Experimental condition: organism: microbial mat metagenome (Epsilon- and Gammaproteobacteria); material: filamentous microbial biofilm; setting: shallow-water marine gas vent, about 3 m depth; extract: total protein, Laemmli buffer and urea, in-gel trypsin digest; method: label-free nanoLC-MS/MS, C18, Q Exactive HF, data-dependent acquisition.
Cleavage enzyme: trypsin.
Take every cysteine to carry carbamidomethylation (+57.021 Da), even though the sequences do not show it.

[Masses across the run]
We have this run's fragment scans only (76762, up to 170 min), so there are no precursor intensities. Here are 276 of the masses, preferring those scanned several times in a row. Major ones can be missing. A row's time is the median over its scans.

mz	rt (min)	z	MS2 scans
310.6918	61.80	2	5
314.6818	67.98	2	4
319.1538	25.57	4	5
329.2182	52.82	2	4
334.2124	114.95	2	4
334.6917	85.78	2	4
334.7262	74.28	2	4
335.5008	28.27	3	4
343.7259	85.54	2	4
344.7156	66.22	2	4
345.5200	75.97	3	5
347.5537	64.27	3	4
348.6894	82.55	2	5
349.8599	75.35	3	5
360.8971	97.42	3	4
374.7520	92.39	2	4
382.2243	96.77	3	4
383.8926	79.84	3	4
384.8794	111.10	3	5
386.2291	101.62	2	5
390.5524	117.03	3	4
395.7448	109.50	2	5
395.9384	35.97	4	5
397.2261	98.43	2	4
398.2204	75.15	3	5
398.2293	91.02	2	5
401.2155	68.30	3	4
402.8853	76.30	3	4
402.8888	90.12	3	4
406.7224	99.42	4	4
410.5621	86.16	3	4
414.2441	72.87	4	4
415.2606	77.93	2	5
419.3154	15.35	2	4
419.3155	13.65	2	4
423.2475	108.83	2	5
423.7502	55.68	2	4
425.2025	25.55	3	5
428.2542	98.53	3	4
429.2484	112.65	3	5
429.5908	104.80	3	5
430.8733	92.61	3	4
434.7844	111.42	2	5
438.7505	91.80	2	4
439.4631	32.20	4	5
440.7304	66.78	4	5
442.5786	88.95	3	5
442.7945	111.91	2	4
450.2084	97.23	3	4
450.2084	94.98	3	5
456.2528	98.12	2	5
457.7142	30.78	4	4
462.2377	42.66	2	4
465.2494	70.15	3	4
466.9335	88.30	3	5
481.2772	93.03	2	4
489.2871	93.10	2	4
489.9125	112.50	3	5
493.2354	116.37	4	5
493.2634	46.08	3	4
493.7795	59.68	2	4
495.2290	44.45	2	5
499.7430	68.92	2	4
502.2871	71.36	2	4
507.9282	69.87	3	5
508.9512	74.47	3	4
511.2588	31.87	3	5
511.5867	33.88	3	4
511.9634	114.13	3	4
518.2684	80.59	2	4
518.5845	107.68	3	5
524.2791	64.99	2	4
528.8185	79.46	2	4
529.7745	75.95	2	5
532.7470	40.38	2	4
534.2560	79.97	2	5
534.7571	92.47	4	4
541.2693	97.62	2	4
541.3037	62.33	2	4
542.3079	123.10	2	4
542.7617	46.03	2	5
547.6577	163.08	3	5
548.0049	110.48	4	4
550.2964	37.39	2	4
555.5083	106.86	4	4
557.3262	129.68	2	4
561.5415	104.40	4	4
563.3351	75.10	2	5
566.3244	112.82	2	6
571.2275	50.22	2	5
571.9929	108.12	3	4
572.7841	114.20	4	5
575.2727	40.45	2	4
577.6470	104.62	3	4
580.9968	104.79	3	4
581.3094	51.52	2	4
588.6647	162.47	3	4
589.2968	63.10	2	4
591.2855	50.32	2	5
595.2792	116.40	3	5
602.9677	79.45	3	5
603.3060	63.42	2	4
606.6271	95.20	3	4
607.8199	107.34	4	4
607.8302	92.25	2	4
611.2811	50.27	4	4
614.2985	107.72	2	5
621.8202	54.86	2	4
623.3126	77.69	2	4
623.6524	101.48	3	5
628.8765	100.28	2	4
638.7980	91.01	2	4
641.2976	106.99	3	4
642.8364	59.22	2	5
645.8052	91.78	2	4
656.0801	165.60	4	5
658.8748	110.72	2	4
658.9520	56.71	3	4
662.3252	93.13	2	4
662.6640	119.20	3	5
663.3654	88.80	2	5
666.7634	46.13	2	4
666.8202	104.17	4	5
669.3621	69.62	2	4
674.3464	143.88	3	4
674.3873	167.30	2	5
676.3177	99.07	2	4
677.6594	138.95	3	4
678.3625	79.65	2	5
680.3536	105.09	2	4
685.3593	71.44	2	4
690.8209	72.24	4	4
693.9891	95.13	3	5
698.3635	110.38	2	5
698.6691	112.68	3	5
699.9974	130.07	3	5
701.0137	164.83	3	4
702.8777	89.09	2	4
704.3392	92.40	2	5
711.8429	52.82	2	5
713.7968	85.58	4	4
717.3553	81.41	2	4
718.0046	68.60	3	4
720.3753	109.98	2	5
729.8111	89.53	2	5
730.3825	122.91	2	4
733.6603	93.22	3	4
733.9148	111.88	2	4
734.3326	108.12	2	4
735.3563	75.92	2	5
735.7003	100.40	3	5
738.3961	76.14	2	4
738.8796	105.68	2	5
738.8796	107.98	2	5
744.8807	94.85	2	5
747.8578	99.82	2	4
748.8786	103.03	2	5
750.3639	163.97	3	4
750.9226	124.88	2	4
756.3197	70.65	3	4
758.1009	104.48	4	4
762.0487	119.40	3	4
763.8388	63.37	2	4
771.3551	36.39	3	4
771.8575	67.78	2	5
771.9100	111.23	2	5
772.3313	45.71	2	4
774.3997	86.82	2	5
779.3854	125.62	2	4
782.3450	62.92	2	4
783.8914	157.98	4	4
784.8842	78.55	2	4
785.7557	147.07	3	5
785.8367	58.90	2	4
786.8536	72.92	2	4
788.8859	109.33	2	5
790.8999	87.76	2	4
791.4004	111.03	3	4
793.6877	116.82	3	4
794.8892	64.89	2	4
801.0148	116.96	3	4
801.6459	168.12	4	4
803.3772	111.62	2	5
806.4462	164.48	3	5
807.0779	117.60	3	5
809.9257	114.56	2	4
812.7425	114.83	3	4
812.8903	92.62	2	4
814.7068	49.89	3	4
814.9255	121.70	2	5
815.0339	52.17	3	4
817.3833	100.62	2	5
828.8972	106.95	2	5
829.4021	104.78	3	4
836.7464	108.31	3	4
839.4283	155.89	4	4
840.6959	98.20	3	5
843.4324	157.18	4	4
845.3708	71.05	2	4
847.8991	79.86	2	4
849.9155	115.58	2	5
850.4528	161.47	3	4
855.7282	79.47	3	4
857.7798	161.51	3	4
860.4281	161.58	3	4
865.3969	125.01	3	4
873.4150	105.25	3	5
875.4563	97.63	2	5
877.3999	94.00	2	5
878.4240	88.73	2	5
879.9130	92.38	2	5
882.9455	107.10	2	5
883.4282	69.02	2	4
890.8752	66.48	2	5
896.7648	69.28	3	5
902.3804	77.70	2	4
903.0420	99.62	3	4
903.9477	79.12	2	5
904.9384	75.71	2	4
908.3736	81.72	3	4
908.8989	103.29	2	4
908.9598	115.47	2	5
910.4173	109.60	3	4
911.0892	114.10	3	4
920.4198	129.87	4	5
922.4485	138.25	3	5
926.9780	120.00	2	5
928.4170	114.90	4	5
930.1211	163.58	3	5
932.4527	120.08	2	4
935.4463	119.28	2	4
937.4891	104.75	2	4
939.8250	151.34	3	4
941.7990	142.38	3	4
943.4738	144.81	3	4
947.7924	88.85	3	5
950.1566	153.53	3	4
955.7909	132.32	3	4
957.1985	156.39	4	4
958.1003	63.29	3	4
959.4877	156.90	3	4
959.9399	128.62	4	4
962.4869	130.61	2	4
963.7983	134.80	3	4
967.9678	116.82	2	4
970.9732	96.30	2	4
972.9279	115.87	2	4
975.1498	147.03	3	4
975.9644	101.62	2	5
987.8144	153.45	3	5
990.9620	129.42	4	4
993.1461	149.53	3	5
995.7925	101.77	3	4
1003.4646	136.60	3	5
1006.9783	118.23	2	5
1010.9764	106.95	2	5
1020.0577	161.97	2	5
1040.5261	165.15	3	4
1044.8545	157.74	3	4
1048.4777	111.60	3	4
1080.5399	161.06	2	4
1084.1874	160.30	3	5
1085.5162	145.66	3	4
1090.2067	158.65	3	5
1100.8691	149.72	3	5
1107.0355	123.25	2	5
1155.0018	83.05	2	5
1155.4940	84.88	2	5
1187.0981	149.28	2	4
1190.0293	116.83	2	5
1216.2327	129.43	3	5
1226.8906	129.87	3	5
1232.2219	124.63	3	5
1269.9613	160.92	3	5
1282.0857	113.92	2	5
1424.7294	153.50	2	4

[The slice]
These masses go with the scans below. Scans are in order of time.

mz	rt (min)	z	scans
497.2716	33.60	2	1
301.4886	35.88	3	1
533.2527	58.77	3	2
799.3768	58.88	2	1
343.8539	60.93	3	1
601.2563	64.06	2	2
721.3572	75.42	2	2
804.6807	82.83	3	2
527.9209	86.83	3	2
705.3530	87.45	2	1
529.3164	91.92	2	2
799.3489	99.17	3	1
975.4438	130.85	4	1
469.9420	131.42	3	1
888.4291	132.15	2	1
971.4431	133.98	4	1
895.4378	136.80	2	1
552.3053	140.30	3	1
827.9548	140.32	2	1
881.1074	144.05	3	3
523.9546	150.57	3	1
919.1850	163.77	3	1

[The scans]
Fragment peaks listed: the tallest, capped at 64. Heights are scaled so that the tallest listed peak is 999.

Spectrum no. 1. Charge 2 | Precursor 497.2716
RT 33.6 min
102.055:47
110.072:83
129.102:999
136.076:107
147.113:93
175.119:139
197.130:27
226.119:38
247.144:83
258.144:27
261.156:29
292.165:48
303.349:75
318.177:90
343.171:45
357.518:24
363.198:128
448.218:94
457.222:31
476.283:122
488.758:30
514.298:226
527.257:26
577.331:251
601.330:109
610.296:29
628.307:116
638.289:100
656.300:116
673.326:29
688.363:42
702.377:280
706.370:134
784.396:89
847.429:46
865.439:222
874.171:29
Explained peaks: no ion series assigned
Call: none found

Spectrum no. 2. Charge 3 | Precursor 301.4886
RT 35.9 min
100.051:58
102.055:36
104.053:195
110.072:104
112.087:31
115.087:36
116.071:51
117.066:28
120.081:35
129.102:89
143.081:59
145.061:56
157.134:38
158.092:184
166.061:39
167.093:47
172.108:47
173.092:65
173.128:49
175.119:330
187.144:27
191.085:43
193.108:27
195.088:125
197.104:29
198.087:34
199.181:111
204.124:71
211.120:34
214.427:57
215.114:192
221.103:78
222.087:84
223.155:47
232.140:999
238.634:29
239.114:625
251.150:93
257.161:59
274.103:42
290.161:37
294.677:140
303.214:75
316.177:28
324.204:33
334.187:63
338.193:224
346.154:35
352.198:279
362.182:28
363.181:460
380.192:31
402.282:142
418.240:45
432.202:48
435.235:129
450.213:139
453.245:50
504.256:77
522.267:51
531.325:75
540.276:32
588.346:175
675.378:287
Explained peaks: y(1) +R = 175.119, y(2) +G = 232.140, y(3) +M = 363.181, y(4) +S = 450.213, b(2) +TH = 239.114, b(3) +L = 352.198, b(4) +T = 453.245, b(5) +S = 540.276, y(1)-NH3 = 158.092, y(2)-NH3 = 215.114, y(3)-NH3 = 346.154, y(4)-H2O = 432.202, b(2)-H2O = 221.103, b(3)-H2O = 334.187, b(4)-H2O = 435.235, b(5)-H2O = 522.267, a(2) = 211.120, a(3) = 324.204, int(HL-CO) = 223.155, int(HL) = 251.150, imm M = 104.053, imm H = 110.072, imm R-NH3 = 112.087
Call: THLTSMGR (0.99)

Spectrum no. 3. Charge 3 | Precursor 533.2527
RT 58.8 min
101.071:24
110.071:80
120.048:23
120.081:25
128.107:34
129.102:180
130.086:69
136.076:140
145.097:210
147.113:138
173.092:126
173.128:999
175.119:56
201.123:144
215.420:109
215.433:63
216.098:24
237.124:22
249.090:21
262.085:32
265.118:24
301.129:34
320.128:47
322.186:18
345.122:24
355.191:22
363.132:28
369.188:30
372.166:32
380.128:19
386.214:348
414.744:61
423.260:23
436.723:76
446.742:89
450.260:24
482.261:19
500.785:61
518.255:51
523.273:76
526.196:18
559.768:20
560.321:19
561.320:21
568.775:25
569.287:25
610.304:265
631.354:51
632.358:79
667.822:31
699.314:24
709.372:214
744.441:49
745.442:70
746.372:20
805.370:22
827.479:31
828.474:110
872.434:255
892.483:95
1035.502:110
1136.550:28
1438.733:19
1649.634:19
Explained peaks: y(1) +R = 175.119, y(4) +PGG = 386.214, y(5) +H = 523.273, y(6) +S = 610.304, y(7) +V = 709.372, y(7)²⁺ = 355.191, y(8) +Y = 872.434, y(8)²⁺ = 436.723, y(9) +Y = 1035.502, y(9)²⁺ = 518.255, y(10) +T = 1136.550, y(10)²⁺ = 568.775, y(13)²⁺ +GGM(ox) = 699.314, b(2) +SI = 201.123, y(4)-NH3 = 369.188, y(10)-H2O²⁺ = 559.768, a(2) = 173.128, int(TY-CO) = 237.124, int(M(ox)T) = 249.090, int(GGM(ox)) = 262.085, int(TY) = 265.118, int(GGM(ox)T) = 363.132, imm H = 110.071, imm Y = 136.076
Call: SIGGM(ox)TYYVSHPGGR (0.99)

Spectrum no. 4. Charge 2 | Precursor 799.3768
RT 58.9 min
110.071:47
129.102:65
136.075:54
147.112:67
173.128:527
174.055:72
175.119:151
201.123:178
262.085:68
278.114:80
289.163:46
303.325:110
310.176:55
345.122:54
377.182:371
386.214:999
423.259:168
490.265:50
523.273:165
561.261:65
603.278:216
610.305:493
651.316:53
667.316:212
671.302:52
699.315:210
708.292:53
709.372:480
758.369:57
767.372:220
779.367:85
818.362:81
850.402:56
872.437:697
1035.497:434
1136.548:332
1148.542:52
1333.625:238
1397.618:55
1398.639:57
Same neutral mass as scan 3, in a different charge state and at about the same time. Shared peaks include that scan's y(4), y(5), y(6), y(7), y(8), y(9), y(10) and y(13)²⁺.
Explained peaks: y(1) +R = 175.119, y(3) +GG = 289.163, y(4) +P = 386.214, y(5) +H = 523.273, y(6) +S = 610.305, y(7) +V = 709.372, y(8) +Y = 872.437, y(9) +Y = 1035.497, y(10) +T = 1136.548, y(13) +GGM(ox) = 1397.618, y(13)²⁺ = 699.315, b(2) +SI = 201.123, y(13)-CH4SO = 1333.625, y(13)-CH4SO²⁺ = 667.316, b(11)-CH4SO = 1148.542, a(2) = 173.128, prec-CH4SO²⁺ = 767.372, int(GGM(ox)) = 262.085, imm H = 110.071, imm Y = 136.075
Call: SIGGM(ox)TYYVSHPGGR (0.99)

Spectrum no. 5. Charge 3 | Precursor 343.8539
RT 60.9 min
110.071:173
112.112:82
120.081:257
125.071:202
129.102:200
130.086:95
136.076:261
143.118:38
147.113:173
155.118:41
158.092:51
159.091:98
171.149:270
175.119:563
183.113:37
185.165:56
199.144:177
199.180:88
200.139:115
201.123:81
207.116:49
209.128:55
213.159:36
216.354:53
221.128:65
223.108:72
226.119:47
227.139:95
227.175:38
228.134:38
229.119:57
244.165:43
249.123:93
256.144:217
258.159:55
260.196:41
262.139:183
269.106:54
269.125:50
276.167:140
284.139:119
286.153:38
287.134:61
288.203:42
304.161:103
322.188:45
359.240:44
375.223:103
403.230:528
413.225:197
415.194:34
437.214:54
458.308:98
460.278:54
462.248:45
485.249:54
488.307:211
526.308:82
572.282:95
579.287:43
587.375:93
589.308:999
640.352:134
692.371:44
Explained peaks: y(1) +R = 175.119, y(2) +T = 276.167, y(3) +H = 413.225, y(3)²⁺ = 207.116, y(4) +I = 526.308, y(5) +N = 640.352, b(2) +LP(ox) = 227.139, y(1)-NH3 = 158.092, b(2)-H2O = 209.128, a(2) = 199.144, imm H = 110.071, imm Y = 136.076
Call: LP(ox)YNIHTR (0.75)

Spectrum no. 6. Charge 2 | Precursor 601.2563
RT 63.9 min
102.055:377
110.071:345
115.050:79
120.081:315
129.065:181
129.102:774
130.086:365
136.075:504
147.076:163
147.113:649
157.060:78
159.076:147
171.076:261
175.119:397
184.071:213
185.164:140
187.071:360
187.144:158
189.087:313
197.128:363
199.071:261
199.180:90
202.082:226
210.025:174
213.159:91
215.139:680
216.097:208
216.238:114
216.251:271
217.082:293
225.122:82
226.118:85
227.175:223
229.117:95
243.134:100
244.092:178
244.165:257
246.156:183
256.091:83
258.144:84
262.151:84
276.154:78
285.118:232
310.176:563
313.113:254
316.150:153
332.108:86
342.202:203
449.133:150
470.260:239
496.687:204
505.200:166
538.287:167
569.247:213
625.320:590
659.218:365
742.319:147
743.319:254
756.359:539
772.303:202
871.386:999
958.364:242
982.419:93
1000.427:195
Explained peaks: y(1) +K = 147.113, y(2) +Y = 310.176, y(4) +S(fo)L = 538.287, y(5) +S = 625.320, y(6) +M = 756.359, y(7) +D = 871.386, y(8) +E = 1000.427, b(2) +GG = 115.050, b(3) +S = 202.082, y(1)-H2O = 129.102, y(1)-NH3 = 130.086, y(8)-H2O = 982.419, b(3)-H2O = 184.071, b(4)-H2O = 313.113, int(SS(fo)L) = 316.150, int(SED) = 332.108, int(DMSS(fo)) = 449.133, imm E = 102.055, imm Y = 136.075
Call: GGSEDMSS(fo)LYK (0.85)

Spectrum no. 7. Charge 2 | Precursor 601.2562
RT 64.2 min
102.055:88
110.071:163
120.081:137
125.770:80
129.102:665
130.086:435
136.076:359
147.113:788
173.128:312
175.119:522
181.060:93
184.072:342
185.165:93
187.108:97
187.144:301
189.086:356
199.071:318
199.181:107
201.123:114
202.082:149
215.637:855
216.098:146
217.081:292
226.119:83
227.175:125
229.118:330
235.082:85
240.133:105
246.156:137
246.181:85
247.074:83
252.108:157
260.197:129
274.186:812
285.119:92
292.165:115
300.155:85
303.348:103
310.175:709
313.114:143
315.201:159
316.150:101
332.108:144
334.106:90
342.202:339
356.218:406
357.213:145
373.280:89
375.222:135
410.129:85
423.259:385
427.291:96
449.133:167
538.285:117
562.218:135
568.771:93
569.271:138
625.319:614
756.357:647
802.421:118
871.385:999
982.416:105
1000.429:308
Same precursor as scan 6 and at about the same time. Shared peaks include scan 6's b(3), y(1), y(2), y(4), y(5), y(6), y(7) and y(8).
Explained peaks: y(1) +K = 147.113, y(2) +Y = 310.175, y(3) +L = 423.259, y(4) +S(fo) = 538.285, y(5) +S = 625.319, y(6) +M = 756.357, y(7) +D = 871.385, y(8) +E = 1000.429, b(3) +GGS = 202.082, y(1)-H2O = 129.102, y(1)-NH3 = 130.086, y(2)-H2O = 292.165, y(8)-H2O = 982.416, b(3)-H2O = 184.072, b(4)-H2O = 313.114, int(SS(fo)L) = 316.150, int(SED) = 332.108, int(DMS) = 334.106, int(DMSS(fo)) = 449.133, imm E = 102.055, imm Y = 136.076
Call: GGSEDMSS(fo)LYK (0.80); GGSEDMS(fo)SLYK (0.10)
These differ only in where the modification sits.

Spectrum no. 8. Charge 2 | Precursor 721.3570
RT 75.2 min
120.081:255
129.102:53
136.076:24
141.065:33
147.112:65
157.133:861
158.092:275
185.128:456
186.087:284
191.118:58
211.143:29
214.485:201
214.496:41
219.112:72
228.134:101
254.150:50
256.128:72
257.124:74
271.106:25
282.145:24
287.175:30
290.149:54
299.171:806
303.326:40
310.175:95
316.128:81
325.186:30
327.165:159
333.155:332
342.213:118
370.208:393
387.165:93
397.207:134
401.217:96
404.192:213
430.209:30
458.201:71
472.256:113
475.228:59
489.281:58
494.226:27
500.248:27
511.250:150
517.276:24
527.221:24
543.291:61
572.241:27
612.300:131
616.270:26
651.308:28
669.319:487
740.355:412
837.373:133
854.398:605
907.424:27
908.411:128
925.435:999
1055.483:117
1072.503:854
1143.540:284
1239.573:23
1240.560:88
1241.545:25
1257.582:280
Explained peaks: no ion series assigned
Call: no reliable match

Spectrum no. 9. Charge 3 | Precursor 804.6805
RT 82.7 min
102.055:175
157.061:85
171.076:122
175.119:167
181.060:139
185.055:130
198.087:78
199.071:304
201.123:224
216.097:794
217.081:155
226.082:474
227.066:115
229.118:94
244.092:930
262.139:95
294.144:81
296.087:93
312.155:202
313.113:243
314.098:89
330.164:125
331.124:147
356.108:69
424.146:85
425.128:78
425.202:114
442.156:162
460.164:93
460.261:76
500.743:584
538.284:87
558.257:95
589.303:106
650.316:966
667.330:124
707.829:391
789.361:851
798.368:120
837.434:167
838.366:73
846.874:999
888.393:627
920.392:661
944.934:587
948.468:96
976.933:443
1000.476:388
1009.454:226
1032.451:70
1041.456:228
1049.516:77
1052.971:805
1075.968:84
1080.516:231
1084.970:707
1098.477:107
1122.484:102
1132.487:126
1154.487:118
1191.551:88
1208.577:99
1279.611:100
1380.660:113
Explained peaks: no ion series assigned
Call: not identified

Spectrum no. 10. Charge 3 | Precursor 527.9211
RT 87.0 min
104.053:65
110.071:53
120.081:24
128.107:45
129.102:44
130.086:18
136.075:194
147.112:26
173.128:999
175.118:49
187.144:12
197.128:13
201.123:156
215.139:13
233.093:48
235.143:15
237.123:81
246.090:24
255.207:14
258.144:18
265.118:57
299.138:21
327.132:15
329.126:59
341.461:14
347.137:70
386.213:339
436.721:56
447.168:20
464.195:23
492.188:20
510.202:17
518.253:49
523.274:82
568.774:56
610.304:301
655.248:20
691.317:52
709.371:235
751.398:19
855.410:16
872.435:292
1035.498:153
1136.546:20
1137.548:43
Compared with scan 3, the neutral mass is about 15.99 Da lighter. Recurring here: scan 3's y(6), y(7), y(8), y(8)²⁺, y(9), y(9)²⁺, y(10) and y(10)²⁺. Shifted by that mass, divided by the ion's charge: that scan's y(13)²⁺ to 691.317.
Explained peaks: y(1) +R = 175.118, y(4) +PGG = 386.213, y(5) +H = 523.274, y(6) +S = 610.304, y(7) +V = 709.371, y(8) +Y = 872.435, y(8)²⁺ = 436.721, y(9) +Y = 1035.498, y(9)²⁺ = 518.253, y(10) +T = 1136.546, y(10)²⁺ = 568.774, y(13)²⁺ +GGM = 691.317, b(2) +SI = 201.123, b(3) +G = 258.144, y(8)-NH3 = 855.410, a(2) = 173.128, int(MT) = 233.093, int(TY-CO) = 237.123, int(GGM) = 246.090, int(TY) = 265.118, int(YY-CO) = 299.138, int(YY) = 327.132, int(GGMT) = 347.137, imm M = 104.053, imm H = 110.071, imm Y = 136.075
Call: SIGGMTYYVSHPGGR (0.99)

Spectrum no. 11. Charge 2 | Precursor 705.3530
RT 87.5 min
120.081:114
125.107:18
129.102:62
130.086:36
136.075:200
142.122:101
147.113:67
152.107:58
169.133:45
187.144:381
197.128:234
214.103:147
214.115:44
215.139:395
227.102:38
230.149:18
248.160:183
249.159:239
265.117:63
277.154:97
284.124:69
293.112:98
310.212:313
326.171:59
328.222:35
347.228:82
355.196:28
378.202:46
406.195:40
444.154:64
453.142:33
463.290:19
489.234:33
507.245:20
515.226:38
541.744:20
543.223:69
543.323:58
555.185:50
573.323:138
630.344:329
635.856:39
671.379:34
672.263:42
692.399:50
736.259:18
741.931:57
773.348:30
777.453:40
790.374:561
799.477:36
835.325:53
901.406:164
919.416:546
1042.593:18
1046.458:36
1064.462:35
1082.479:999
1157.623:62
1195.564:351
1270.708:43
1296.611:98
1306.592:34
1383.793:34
Explained peaks: y(1) +K = 147.113, y(2) +T = 248.160, y(3) +V = 347.228, y(5) +PE = 573.323, y(6) +G = 630.344, y(7) +C = 790.374, y(8) +E = 919.416, y(9) +Y = 1082.479, y(9)²⁺ = 541.744, y(10) +I = 1195.564, y(11) +T = 1296.611, b(2) +LT = 215.139, b(3) +I = 328.222, y(1)-H2O = 129.102, y(1)-NH3 = 130.086, y(2)-H2O = 230.149, y(7)-NH3 = 773.348, y(8)-H2O = 901.406, y(9)-H2O = 1064.462, b(2)-H2O = 197.128, b(3)-H2O = 310.212, a(2) = 187.144, int(PE) = 227.102, int(IY-CO) = 249.159, int(YE-CO) = 265.117, int(IY) = 277.154, int(GPE) = 284.124, int(YE) = 293.112, int(PEV) = 326.171, int(TIY) = 378.202, int(IYE) = 406.195, int(ECGP) = 444.154, int(YEC) = 453.142, int(TIYE) = 507.245, imm Y = 136.075
Call: LTIYECGPEVTK (0.99)

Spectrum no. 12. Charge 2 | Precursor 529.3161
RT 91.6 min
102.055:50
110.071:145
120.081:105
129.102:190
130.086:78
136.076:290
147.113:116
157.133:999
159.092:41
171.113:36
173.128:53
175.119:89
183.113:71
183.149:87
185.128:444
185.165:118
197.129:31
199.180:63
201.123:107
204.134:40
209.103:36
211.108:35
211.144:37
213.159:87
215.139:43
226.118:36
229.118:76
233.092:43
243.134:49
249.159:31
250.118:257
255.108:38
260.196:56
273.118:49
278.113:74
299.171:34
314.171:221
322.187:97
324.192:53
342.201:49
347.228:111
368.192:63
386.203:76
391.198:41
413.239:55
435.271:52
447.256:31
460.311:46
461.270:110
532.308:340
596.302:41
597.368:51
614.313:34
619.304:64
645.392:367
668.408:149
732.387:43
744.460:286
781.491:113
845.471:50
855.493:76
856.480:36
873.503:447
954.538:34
Explained peaks: y(1) +K = 147.113, y(2) +I = 260.196, y(3) +S = 347.228, y(4) +N = 461.270, y(5) +A = 532.308, y(6) +I = 645.392, y(7) +V = 744.460, y(8) +E = 873.503, b(2) +AI = 185.128, b(3) +E = 314.171, b(4) +V = 413.239, y(1)-H2O = 129.102, y(1)-NH3 = 130.086, y(8)-H2O = 855.493, y(8)-NH3 = 856.480, a(2) = 157.133, int(SI-CO) = 173.128, int(SI-H2O) = 183.113, int(VI-CO) = 185.165, int(SI) = 201.123, int(EV-H2O) = 211.108, int(VI) = 213.159, int(IE-CO) = 215.139, int(EV) = 229.118, int(IE) = 243.134, int(ANS-H2O) = 255.108, int(ANS) = 273.118, int(IAN) = 299.171, int(IEV-H2O) = 324.192, int(IEV) = 342.201, int(IANS) = 386.203, imm E = 102.055
Call: AIEVIANSIK (0.99)

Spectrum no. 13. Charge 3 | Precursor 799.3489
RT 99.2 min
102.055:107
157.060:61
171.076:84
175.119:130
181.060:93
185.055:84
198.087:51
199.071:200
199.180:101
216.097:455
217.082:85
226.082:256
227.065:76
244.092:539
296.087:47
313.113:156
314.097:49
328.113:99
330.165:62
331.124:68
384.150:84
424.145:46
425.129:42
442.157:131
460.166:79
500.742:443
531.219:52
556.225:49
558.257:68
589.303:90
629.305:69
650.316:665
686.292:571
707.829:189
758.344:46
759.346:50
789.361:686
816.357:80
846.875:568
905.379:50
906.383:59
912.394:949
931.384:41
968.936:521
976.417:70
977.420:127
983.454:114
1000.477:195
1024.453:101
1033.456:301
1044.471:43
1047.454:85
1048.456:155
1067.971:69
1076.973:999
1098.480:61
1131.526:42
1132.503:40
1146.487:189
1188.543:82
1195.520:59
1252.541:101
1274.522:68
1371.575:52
Explained peaks: no ion series assigned
Call: none found

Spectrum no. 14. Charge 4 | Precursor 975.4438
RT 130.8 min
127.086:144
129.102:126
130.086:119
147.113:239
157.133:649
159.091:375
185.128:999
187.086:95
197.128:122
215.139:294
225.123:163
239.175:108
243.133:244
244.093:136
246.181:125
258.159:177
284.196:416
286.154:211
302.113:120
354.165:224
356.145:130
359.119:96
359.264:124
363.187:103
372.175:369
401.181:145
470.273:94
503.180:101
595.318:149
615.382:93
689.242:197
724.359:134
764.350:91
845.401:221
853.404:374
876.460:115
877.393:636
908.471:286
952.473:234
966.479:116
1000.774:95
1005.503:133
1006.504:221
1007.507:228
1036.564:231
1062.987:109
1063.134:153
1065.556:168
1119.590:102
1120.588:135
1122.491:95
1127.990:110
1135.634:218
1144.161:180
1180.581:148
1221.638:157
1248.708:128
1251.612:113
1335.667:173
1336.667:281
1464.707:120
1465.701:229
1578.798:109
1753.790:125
Explained peaks: y(1) +K = 147.113, y(4) +YRE = 595.318, y(5) +T(fo) = 724.359, y(6) +E = 853.404, y(12)²⁺ = 764.350, y(14) +PE = 1753.790, y(14)²⁺ = 877.393, y(17)²⁺ +EEI = 1062.987, y(25)³⁺ = 1000.774, b(2) +AI = 185.128, b(3) +V = 284.196, b(4) +W = 470.273, y(1)-H2O = 129.102, y(1)-NH3 = 130.086, a(2) = 157.133, int(EEI-H2O) = 354.165, int(DQD) = 359.119, int(EEI) = 372.175, int(VWD) = 401.181, imm W = 159.091
Call: AIVWDQDAAM(ox)GSNYHVEEIPEDMVEISET(fo)YREK (0.35)

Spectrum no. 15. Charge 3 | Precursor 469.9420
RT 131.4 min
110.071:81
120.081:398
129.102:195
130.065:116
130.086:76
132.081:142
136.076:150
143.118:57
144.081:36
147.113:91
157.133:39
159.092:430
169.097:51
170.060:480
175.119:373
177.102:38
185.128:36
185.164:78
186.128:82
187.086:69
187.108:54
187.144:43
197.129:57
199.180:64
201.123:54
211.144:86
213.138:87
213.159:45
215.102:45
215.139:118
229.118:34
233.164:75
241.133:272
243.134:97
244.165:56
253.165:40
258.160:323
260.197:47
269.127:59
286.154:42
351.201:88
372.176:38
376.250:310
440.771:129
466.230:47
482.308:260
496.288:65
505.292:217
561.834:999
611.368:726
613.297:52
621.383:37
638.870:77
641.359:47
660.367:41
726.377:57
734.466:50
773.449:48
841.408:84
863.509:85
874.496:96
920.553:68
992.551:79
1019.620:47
Explained peaks: y(1) +R = 175.119, y(4) +PPI = 482.308, y(6)²⁺ +LR = 376.250, y(7)²⁺ +E = 440.771, y(8)²⁺ +E = 505.292, y(9)²⁺ +L = 561.834, y(10)²⁺ +V = 611.368, b(2) +WV = 286.154, y(5)-NH3 = 621.383, y(6)-NH3 = 734.466, y(7)-NH3 = 863.509, y(8)-NH3 = 992.551, y(8)-H2O²⁺ = 496.288, a(2) = 258.160, int(VL-CO) = 185.164, int(PI) = 211.144, int(VL) = 213.159, int(LE-CO) = 215.139, int(LE) = 243.134, int(LEE) = 372.176, imm W = 159.092
Call: WVLEELRPPIR (0.99)

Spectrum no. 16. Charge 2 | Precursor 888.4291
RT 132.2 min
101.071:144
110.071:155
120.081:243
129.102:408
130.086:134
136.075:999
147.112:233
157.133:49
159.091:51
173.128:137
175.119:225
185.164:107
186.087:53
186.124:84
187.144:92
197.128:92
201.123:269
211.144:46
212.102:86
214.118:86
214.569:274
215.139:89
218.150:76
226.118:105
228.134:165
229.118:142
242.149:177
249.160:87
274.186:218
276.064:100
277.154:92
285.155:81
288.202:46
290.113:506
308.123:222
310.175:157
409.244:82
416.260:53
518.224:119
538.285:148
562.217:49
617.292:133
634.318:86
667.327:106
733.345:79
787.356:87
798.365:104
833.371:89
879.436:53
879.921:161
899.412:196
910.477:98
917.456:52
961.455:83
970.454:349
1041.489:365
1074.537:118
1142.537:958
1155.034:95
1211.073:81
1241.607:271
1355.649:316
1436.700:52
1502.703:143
Explained peaks: y(1) +K = 147.112, y(2) +Y = 310.175, y(3) +V = 409.244, y(4) +E = 538.285, y(5) +E = 667.327, y(6) +M = 798.365, y(7) +T = 899.412, y(8) +A = 970.454, y(9) +A = 1041.489, y(10) +T = 1142.537, y(11) +V = 1241.607, y(12) +N = 1355.649, b(3) +GSY = 308.123, b(6) +LNV = 634.318, y(1)-H2O = 129.102, y(1)-NH3 = 130.086, b(3)-H2O = 290.113, b(5)-NH3 = 518.224, b(6)-NH3 = 617.292, b(10)-NH3 = 961.455, prec-NH3²⁺ = 879.921, int(VT-CO) = 173.128, int(NV-CO) = 186.124, int(VT) = 201.123, int(NV) = 214.118, int(LN) = 228.134, int(EV) = 229.118, int(YL-CO) = 249.160, int(YL) = 277.154, imm Y = 136.075
Call: GSYLNVTAATMEEVYK (0.99)

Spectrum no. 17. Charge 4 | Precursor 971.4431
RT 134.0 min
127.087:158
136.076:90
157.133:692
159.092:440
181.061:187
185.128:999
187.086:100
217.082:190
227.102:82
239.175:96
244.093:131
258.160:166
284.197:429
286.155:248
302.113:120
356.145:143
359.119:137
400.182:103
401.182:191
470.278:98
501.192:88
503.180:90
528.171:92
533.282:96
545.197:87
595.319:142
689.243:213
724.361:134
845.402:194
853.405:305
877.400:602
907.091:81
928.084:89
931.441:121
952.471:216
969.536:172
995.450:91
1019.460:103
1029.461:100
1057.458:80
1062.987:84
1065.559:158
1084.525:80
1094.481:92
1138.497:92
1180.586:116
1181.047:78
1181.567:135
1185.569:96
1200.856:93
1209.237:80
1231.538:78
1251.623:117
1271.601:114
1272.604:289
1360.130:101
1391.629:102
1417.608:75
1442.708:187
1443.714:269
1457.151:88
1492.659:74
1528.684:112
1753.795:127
Explained peaks: y(4) = 595.319, y(5) +T(fo) = 724.361, y(6) +E = 853.405, y(14) = 1753.795, y(14)²⁺ = 877.400, y(17)²⁺ +EEI = 1062.987, y(19)²⁺ +HV = 1181.047, y(23)²⁺ = 1391.629, y(23)³⁺ = 928.084, y(24)²⁺ +M = 1457.151, y(25)²⁺ +A = 1492.659, y(25)³⁺ = 995.450, y(27)³⁺ +DA = 1057.458, y(29)³⁺ +DQ = 1138.497, b(2) +AI = 185.128, b(3) +V = 284.197, b(4) +W = 470.278, a(2) = 157.133, int(SE) = 217.082, int(PE) = 227.102, int(DQ) = 244.093, int(VW-CO) = 258.160, int(VW) = 286.155, int(WD) = 302.113, int(DQD) = 359.119, int(VWD) = 401.182, int(WDQD) = 545.197, imm Y = 136.076, imm W = 159.092
Call: AIVWDQDAAMGSNYHVEEIPEDMVEISET(fo)YREK (0.40)

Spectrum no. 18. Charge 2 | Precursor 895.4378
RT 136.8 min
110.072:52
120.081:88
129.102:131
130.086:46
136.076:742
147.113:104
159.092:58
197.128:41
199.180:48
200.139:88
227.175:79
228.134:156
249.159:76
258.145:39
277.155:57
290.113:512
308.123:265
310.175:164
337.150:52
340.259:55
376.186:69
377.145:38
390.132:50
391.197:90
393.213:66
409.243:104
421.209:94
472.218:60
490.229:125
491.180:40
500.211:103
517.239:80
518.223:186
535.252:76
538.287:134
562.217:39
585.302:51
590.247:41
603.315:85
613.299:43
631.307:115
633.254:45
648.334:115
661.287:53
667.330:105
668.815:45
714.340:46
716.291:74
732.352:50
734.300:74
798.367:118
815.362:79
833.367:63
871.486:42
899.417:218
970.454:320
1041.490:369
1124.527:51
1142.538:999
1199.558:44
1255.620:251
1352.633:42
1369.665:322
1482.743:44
Explained peaks: no ion series assigned
Call: not identified

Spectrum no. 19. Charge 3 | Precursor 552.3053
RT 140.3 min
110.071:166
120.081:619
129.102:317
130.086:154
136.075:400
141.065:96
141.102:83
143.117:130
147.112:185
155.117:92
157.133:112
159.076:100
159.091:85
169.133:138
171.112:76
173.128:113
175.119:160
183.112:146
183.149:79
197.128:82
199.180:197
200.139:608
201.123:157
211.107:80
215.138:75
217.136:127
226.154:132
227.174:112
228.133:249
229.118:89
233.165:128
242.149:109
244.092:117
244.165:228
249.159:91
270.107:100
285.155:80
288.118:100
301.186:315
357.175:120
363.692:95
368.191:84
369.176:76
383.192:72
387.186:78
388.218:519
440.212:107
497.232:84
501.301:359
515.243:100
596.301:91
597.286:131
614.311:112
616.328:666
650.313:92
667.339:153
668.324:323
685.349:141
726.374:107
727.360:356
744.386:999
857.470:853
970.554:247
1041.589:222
Explained peaks: y(1) +K = 147.112, y(2) +P = 244.165, y(3) +G = 301.186, y(4) +S = 388.218, y(5) +I = 501.301, y(6) +D = 616.328, y(7) +Q = 744.386, y(8) +L = 857.470, y(9) +I = 970.554, y(10) +A = 1041.589, b(2) +NL = 228.133, b(3) +G = 285.155, b(5) +TE = 515.243, b(6) +V = 614.311, b(7) +A = 685.349, y(1)-H2O = 129.102, y(1)-NH3 = 130.086, y(2)-H2O = 226.154, y(5)-H2O²⁺ = 242.149, y(7)-H2O = 726.374, y(7)-NH3 = 727.360, y(7)-H2O²⁺ = 363.692, b(2)-NH3 = 211.107, b(4)-H2O = 368.191, b(4)-NH3 = 369.176, b(5)-H2O = 497.232, b(6)-H2O = 596.301, b(6)-NH3 = 597.286, b(7)-H2O = 667.339, b(7)-NH3 = 668.324, a(2) = 200.139, int(GT-H2O) = 141.065, int(LG-CO) = 143.117, int(GT) = 159.076, int(LG) = 171.112, int(IS-CO) = 173.128, int(IS-H2O) = 183.112, int(IL-CO) = 199.180, int(IS) = 201.123, int(IL) = 227.174, int(EV) = 229.118, int(QD) = 244.092, int(GTE-H2O) = 270.107, int(GTE) = 288.118, int(LQD) = 357.175, int(GTEV) = 387.186
Call: NLGTEVAILQDISGPK (0.99)

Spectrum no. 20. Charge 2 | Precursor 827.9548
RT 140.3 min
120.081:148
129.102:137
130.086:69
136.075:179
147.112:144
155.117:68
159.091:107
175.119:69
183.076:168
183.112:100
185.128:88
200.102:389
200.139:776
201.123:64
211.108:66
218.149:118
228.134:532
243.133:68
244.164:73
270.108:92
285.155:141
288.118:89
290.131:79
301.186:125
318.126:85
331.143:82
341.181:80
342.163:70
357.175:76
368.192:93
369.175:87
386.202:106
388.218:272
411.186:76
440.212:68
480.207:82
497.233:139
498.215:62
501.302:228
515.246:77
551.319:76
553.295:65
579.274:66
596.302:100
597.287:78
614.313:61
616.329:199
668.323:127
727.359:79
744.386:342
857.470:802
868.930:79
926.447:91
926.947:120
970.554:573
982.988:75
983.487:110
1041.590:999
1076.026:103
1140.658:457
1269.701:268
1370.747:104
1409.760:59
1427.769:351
The same neutral mass as scan 19, at another charge and at about the same time. The peaks in common include scan 19's y(3), y(4), y(5), y(6), y(7), y(8), y(9) and y(10).
Explained peaks: y(1) +K = 147.112, y(2) +P = 244.164, y(3) +G = 301.186, y(4) +S = 388.218, y(5) +I = 501.302, y(6) +D = 616.329, y(7) +Q = 744.386, y(8) +L = 857.470, y(9) +I = 970.554, y(10) +A = 1041.590, y(11) +V = 1140.658, y(12) +E = 1269.701, y(13) +T = 1370.747, y(14) +G = 1427.769, b(2) +NL = 228.134, b(3) +G = 285.155, b(4) +T = 386.202, b(5) +E = 515.246, b(6) +V = 614.313, y(1)-H2O = 129.102, y(1)-NH3 = 130.086, y(7)-NH3 = 727.359, y(14)-H2O = 1409.760, b(2)-NH3 = 211.108, b(4)-H2O = 368.192, b(4)-NH3 = 369.175, b(5)-H2O = 497.233, b(5)-NH3 = 498.215, b(6)-H2O = 596.302, b(6)-NH3 = 597.287, b(7)-NH3 = 668.323, a(2) = 200.139, int(IS-H2O) = 183.112, int(AI) = 185.128, int(IS) = 201.123, int(GTE-H2O) = 270.108, int(GTE) = 288.118, int(LQD) = 357.175
Call: NLGTEVAILQDISGPK (0.99)

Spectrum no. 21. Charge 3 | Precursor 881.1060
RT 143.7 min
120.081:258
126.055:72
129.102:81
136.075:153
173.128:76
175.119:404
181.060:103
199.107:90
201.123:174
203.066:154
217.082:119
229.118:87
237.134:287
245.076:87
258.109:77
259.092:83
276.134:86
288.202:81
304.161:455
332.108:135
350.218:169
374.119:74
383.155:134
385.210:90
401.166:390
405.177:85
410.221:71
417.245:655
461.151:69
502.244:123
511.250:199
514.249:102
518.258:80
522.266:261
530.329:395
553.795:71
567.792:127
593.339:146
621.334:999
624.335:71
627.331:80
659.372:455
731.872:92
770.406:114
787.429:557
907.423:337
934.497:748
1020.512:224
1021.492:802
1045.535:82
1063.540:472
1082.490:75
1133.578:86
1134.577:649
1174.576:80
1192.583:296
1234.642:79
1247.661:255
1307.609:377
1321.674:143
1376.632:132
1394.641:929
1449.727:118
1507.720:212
Explained peaks: y(1) +R = 175.119, y(2) +E = 304.161, y(3) +I = 417.245, y(4) +I = 530.329, y(5) +E = 659.372, y(6) +Q = 787.429, y(7) +F = 934.497, y(8) +E = 1063.540, y(9) +E = 1192.583, y(10) +D = 1307.609, y(11) +S = 1394.641, y(12) +L = 1507.720, b(2) +VH = 237.134, b(10) = 1021.492, b(10)²⁺ = 511.250, b(11) +L = 1134.577, b(11)²⁺ = 567.792, b(12) +L = 1247.661, b(12)²⁺ = 624.335, b(14) +SD = 1449.727, y(6)-NH3 = 770.406, y(6)-H2O²⁺ = 385.210, y(8)-H2O = 1045.535, y(9)-H2O = 1174.576, y(11)-H2O = 1376.632, b(10)-H2O²⁺ = 502.244, int(PT) = 199.107, int(SD) = 203.066, int(TD) = 217.082, int(DL) = 229.118, int(DE) = 245.076, int(QE) = 258.109, int(EE) = 259.092, int(FQ) = 276.134, int(SDE) = 332.108, int(DEE) = 374.119, int(EFQ) = 405.177, int(SDEE) = 461.151, int(FQEI) = 518.258, imm F = 120.081
Call: VHVGDVPTTDLLSDEEFQEIIER (0.99)
Likely co-fragmented peptide: LSLQSTLLGANDFDLR, 2+, precursor 881.97. Ions: b(2) = 201.123, y(2) = 288.202, y(8) = 907.423, y(9) = 1020.512, y(11) = 1234.642, y(12) = 1321.674

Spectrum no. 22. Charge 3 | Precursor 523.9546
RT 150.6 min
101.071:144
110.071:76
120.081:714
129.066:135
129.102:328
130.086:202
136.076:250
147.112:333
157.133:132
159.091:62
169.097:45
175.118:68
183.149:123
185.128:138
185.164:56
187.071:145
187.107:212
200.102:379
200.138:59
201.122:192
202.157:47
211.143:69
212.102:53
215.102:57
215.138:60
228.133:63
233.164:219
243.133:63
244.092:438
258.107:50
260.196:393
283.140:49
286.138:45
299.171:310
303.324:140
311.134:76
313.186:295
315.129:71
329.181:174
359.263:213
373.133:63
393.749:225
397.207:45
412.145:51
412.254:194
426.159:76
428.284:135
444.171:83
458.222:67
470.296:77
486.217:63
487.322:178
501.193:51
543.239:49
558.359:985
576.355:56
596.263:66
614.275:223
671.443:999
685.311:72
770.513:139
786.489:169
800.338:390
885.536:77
Explained peaks: y(1) +K = 147.112, y(2) +L = 260.196, y(3) +V = 359.263, y(4) +Q = 487.322, y(5) +A = 558.359, y(6) +L = 671.443, y(7) +V = 770.513, y(8) +D = 885.536, b(2) +AG = 129.066, b(3) +D = 244.092, b(5) +IE = 486.217, b(6) +G = 543.239, b(7) +A = 614.275, b(8) +A = 685.311, b(9) +D = 800.338, y(1)-H2O = 129.102, y(1)-NH3 = 130.086, y(4)-NH3 = 470.296, b(7)-H2O = 596.263, a(2) = 101.071, a(5) = 458.222, int(LA-CO) = 157.133, int(LA) = 185.128, int(EG) = 187.071, int(DV-CO) = 187.107, int(AQ) = 200.102, int(QV-CO) = 200.138, int(DV) = 215.102, int(IE-CO) = 215.138, int(QV) = 228.133, int(IE) = 243.133, int(EGA) = 258.107, int(GDI) = 286.138, int(AQV) = 299.171, int(LAQ) = 313.186, int(GAAD) = 315.129, int(VLAQ) = 412.254
Call: AGDIEGAADVLAQVLK (0.99)

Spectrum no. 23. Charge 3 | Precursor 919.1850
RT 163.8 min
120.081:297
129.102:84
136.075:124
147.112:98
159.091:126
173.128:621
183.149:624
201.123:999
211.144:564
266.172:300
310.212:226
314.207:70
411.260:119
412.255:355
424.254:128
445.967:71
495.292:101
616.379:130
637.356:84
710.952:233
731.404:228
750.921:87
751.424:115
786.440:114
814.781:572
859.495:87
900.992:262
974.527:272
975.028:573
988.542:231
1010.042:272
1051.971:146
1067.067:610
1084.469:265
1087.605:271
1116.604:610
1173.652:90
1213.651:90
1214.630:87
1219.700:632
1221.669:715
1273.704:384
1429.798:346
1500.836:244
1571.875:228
Explained peaks: y(6) = 616.379, y(7) +D = 731.404, y(8) +K = 859.495, y(9) +E = 988.542, y(10) +V = 1087.605, y(12) +SV = 1273.704, y(12)²⁺ = 637.356, y(14) +GV = 1429.798, y(15) +A = 1500.836, y(15)²⁺ = 750.921, y(16) +A = 1571.875, y(16)²⁺ = 786.440, y(18)²⁺ +TQ = 900.992, y(19)²⁺ +F = 974.527, y(20)²⁺ +A = 1010.042, y(21)²⁺ +N = 1067.067, y(22)²⁺ +V = 1116.604, y(24)²⁺ +PI = 1221.669, y(24)³⁺ = 814.781, b(2) +SL = 201.123, b(3) +L = 314.207, b(4) +P = 411.260, a(2) = 173.128, int(LP-CO) = 183.149, int(LP) = 211.144, int(PIV) = 310.212, int(PIVN) = 424.254, int(PIVNA) = 495.292, imm F = 120.081, y(15)²⁺ M+1 = 751.424, y(19)²⁺ M+1 = 975.028
Call: SLLPIVNAFTQAAGVSVVEKDISLAGR (0.99)

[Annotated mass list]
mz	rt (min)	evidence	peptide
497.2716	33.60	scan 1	unlabelled
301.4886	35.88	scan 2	THLTSMGR
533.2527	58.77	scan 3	SIGGM(ox)TYYVSHPGGR
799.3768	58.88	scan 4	SIGGM(ox)TYYVSHPGGR
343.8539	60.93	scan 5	LP(ox)YNIHTR (uncertain)
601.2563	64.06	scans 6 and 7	GGSEDMSS(fo)LYK
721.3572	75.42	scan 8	unlabelled
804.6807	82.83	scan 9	unlabelled
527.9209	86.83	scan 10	SIGGMTYYVSHPGGR
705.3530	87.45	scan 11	LTIYECGPEVTK
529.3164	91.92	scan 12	AIEVIANSIK
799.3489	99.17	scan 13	unlabelled
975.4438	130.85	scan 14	AIVWDQDAAM(ox)GSNYHVEEIPEDMVEISET(fo)YREK (only a guess)
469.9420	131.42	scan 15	WVLEELRPPIR
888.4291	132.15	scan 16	GSYLNVTAATMEEVYK
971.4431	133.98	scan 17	AIVWDQDAAMGSNYHVEEIPEDMVEISET(fo)YREK (only a guess)
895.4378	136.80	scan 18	unlabelled
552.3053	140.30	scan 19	NLGTEVAILQDISGPK
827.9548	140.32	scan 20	NLGTEVAILQDISGPK
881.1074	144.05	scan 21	VHVGDVPTTDLLSDEEFQEIIER
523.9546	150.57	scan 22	AGDIEGAADVLAQVLK
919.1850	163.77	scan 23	SLLPIVNAFTQAAGVSVVEKDISLAGR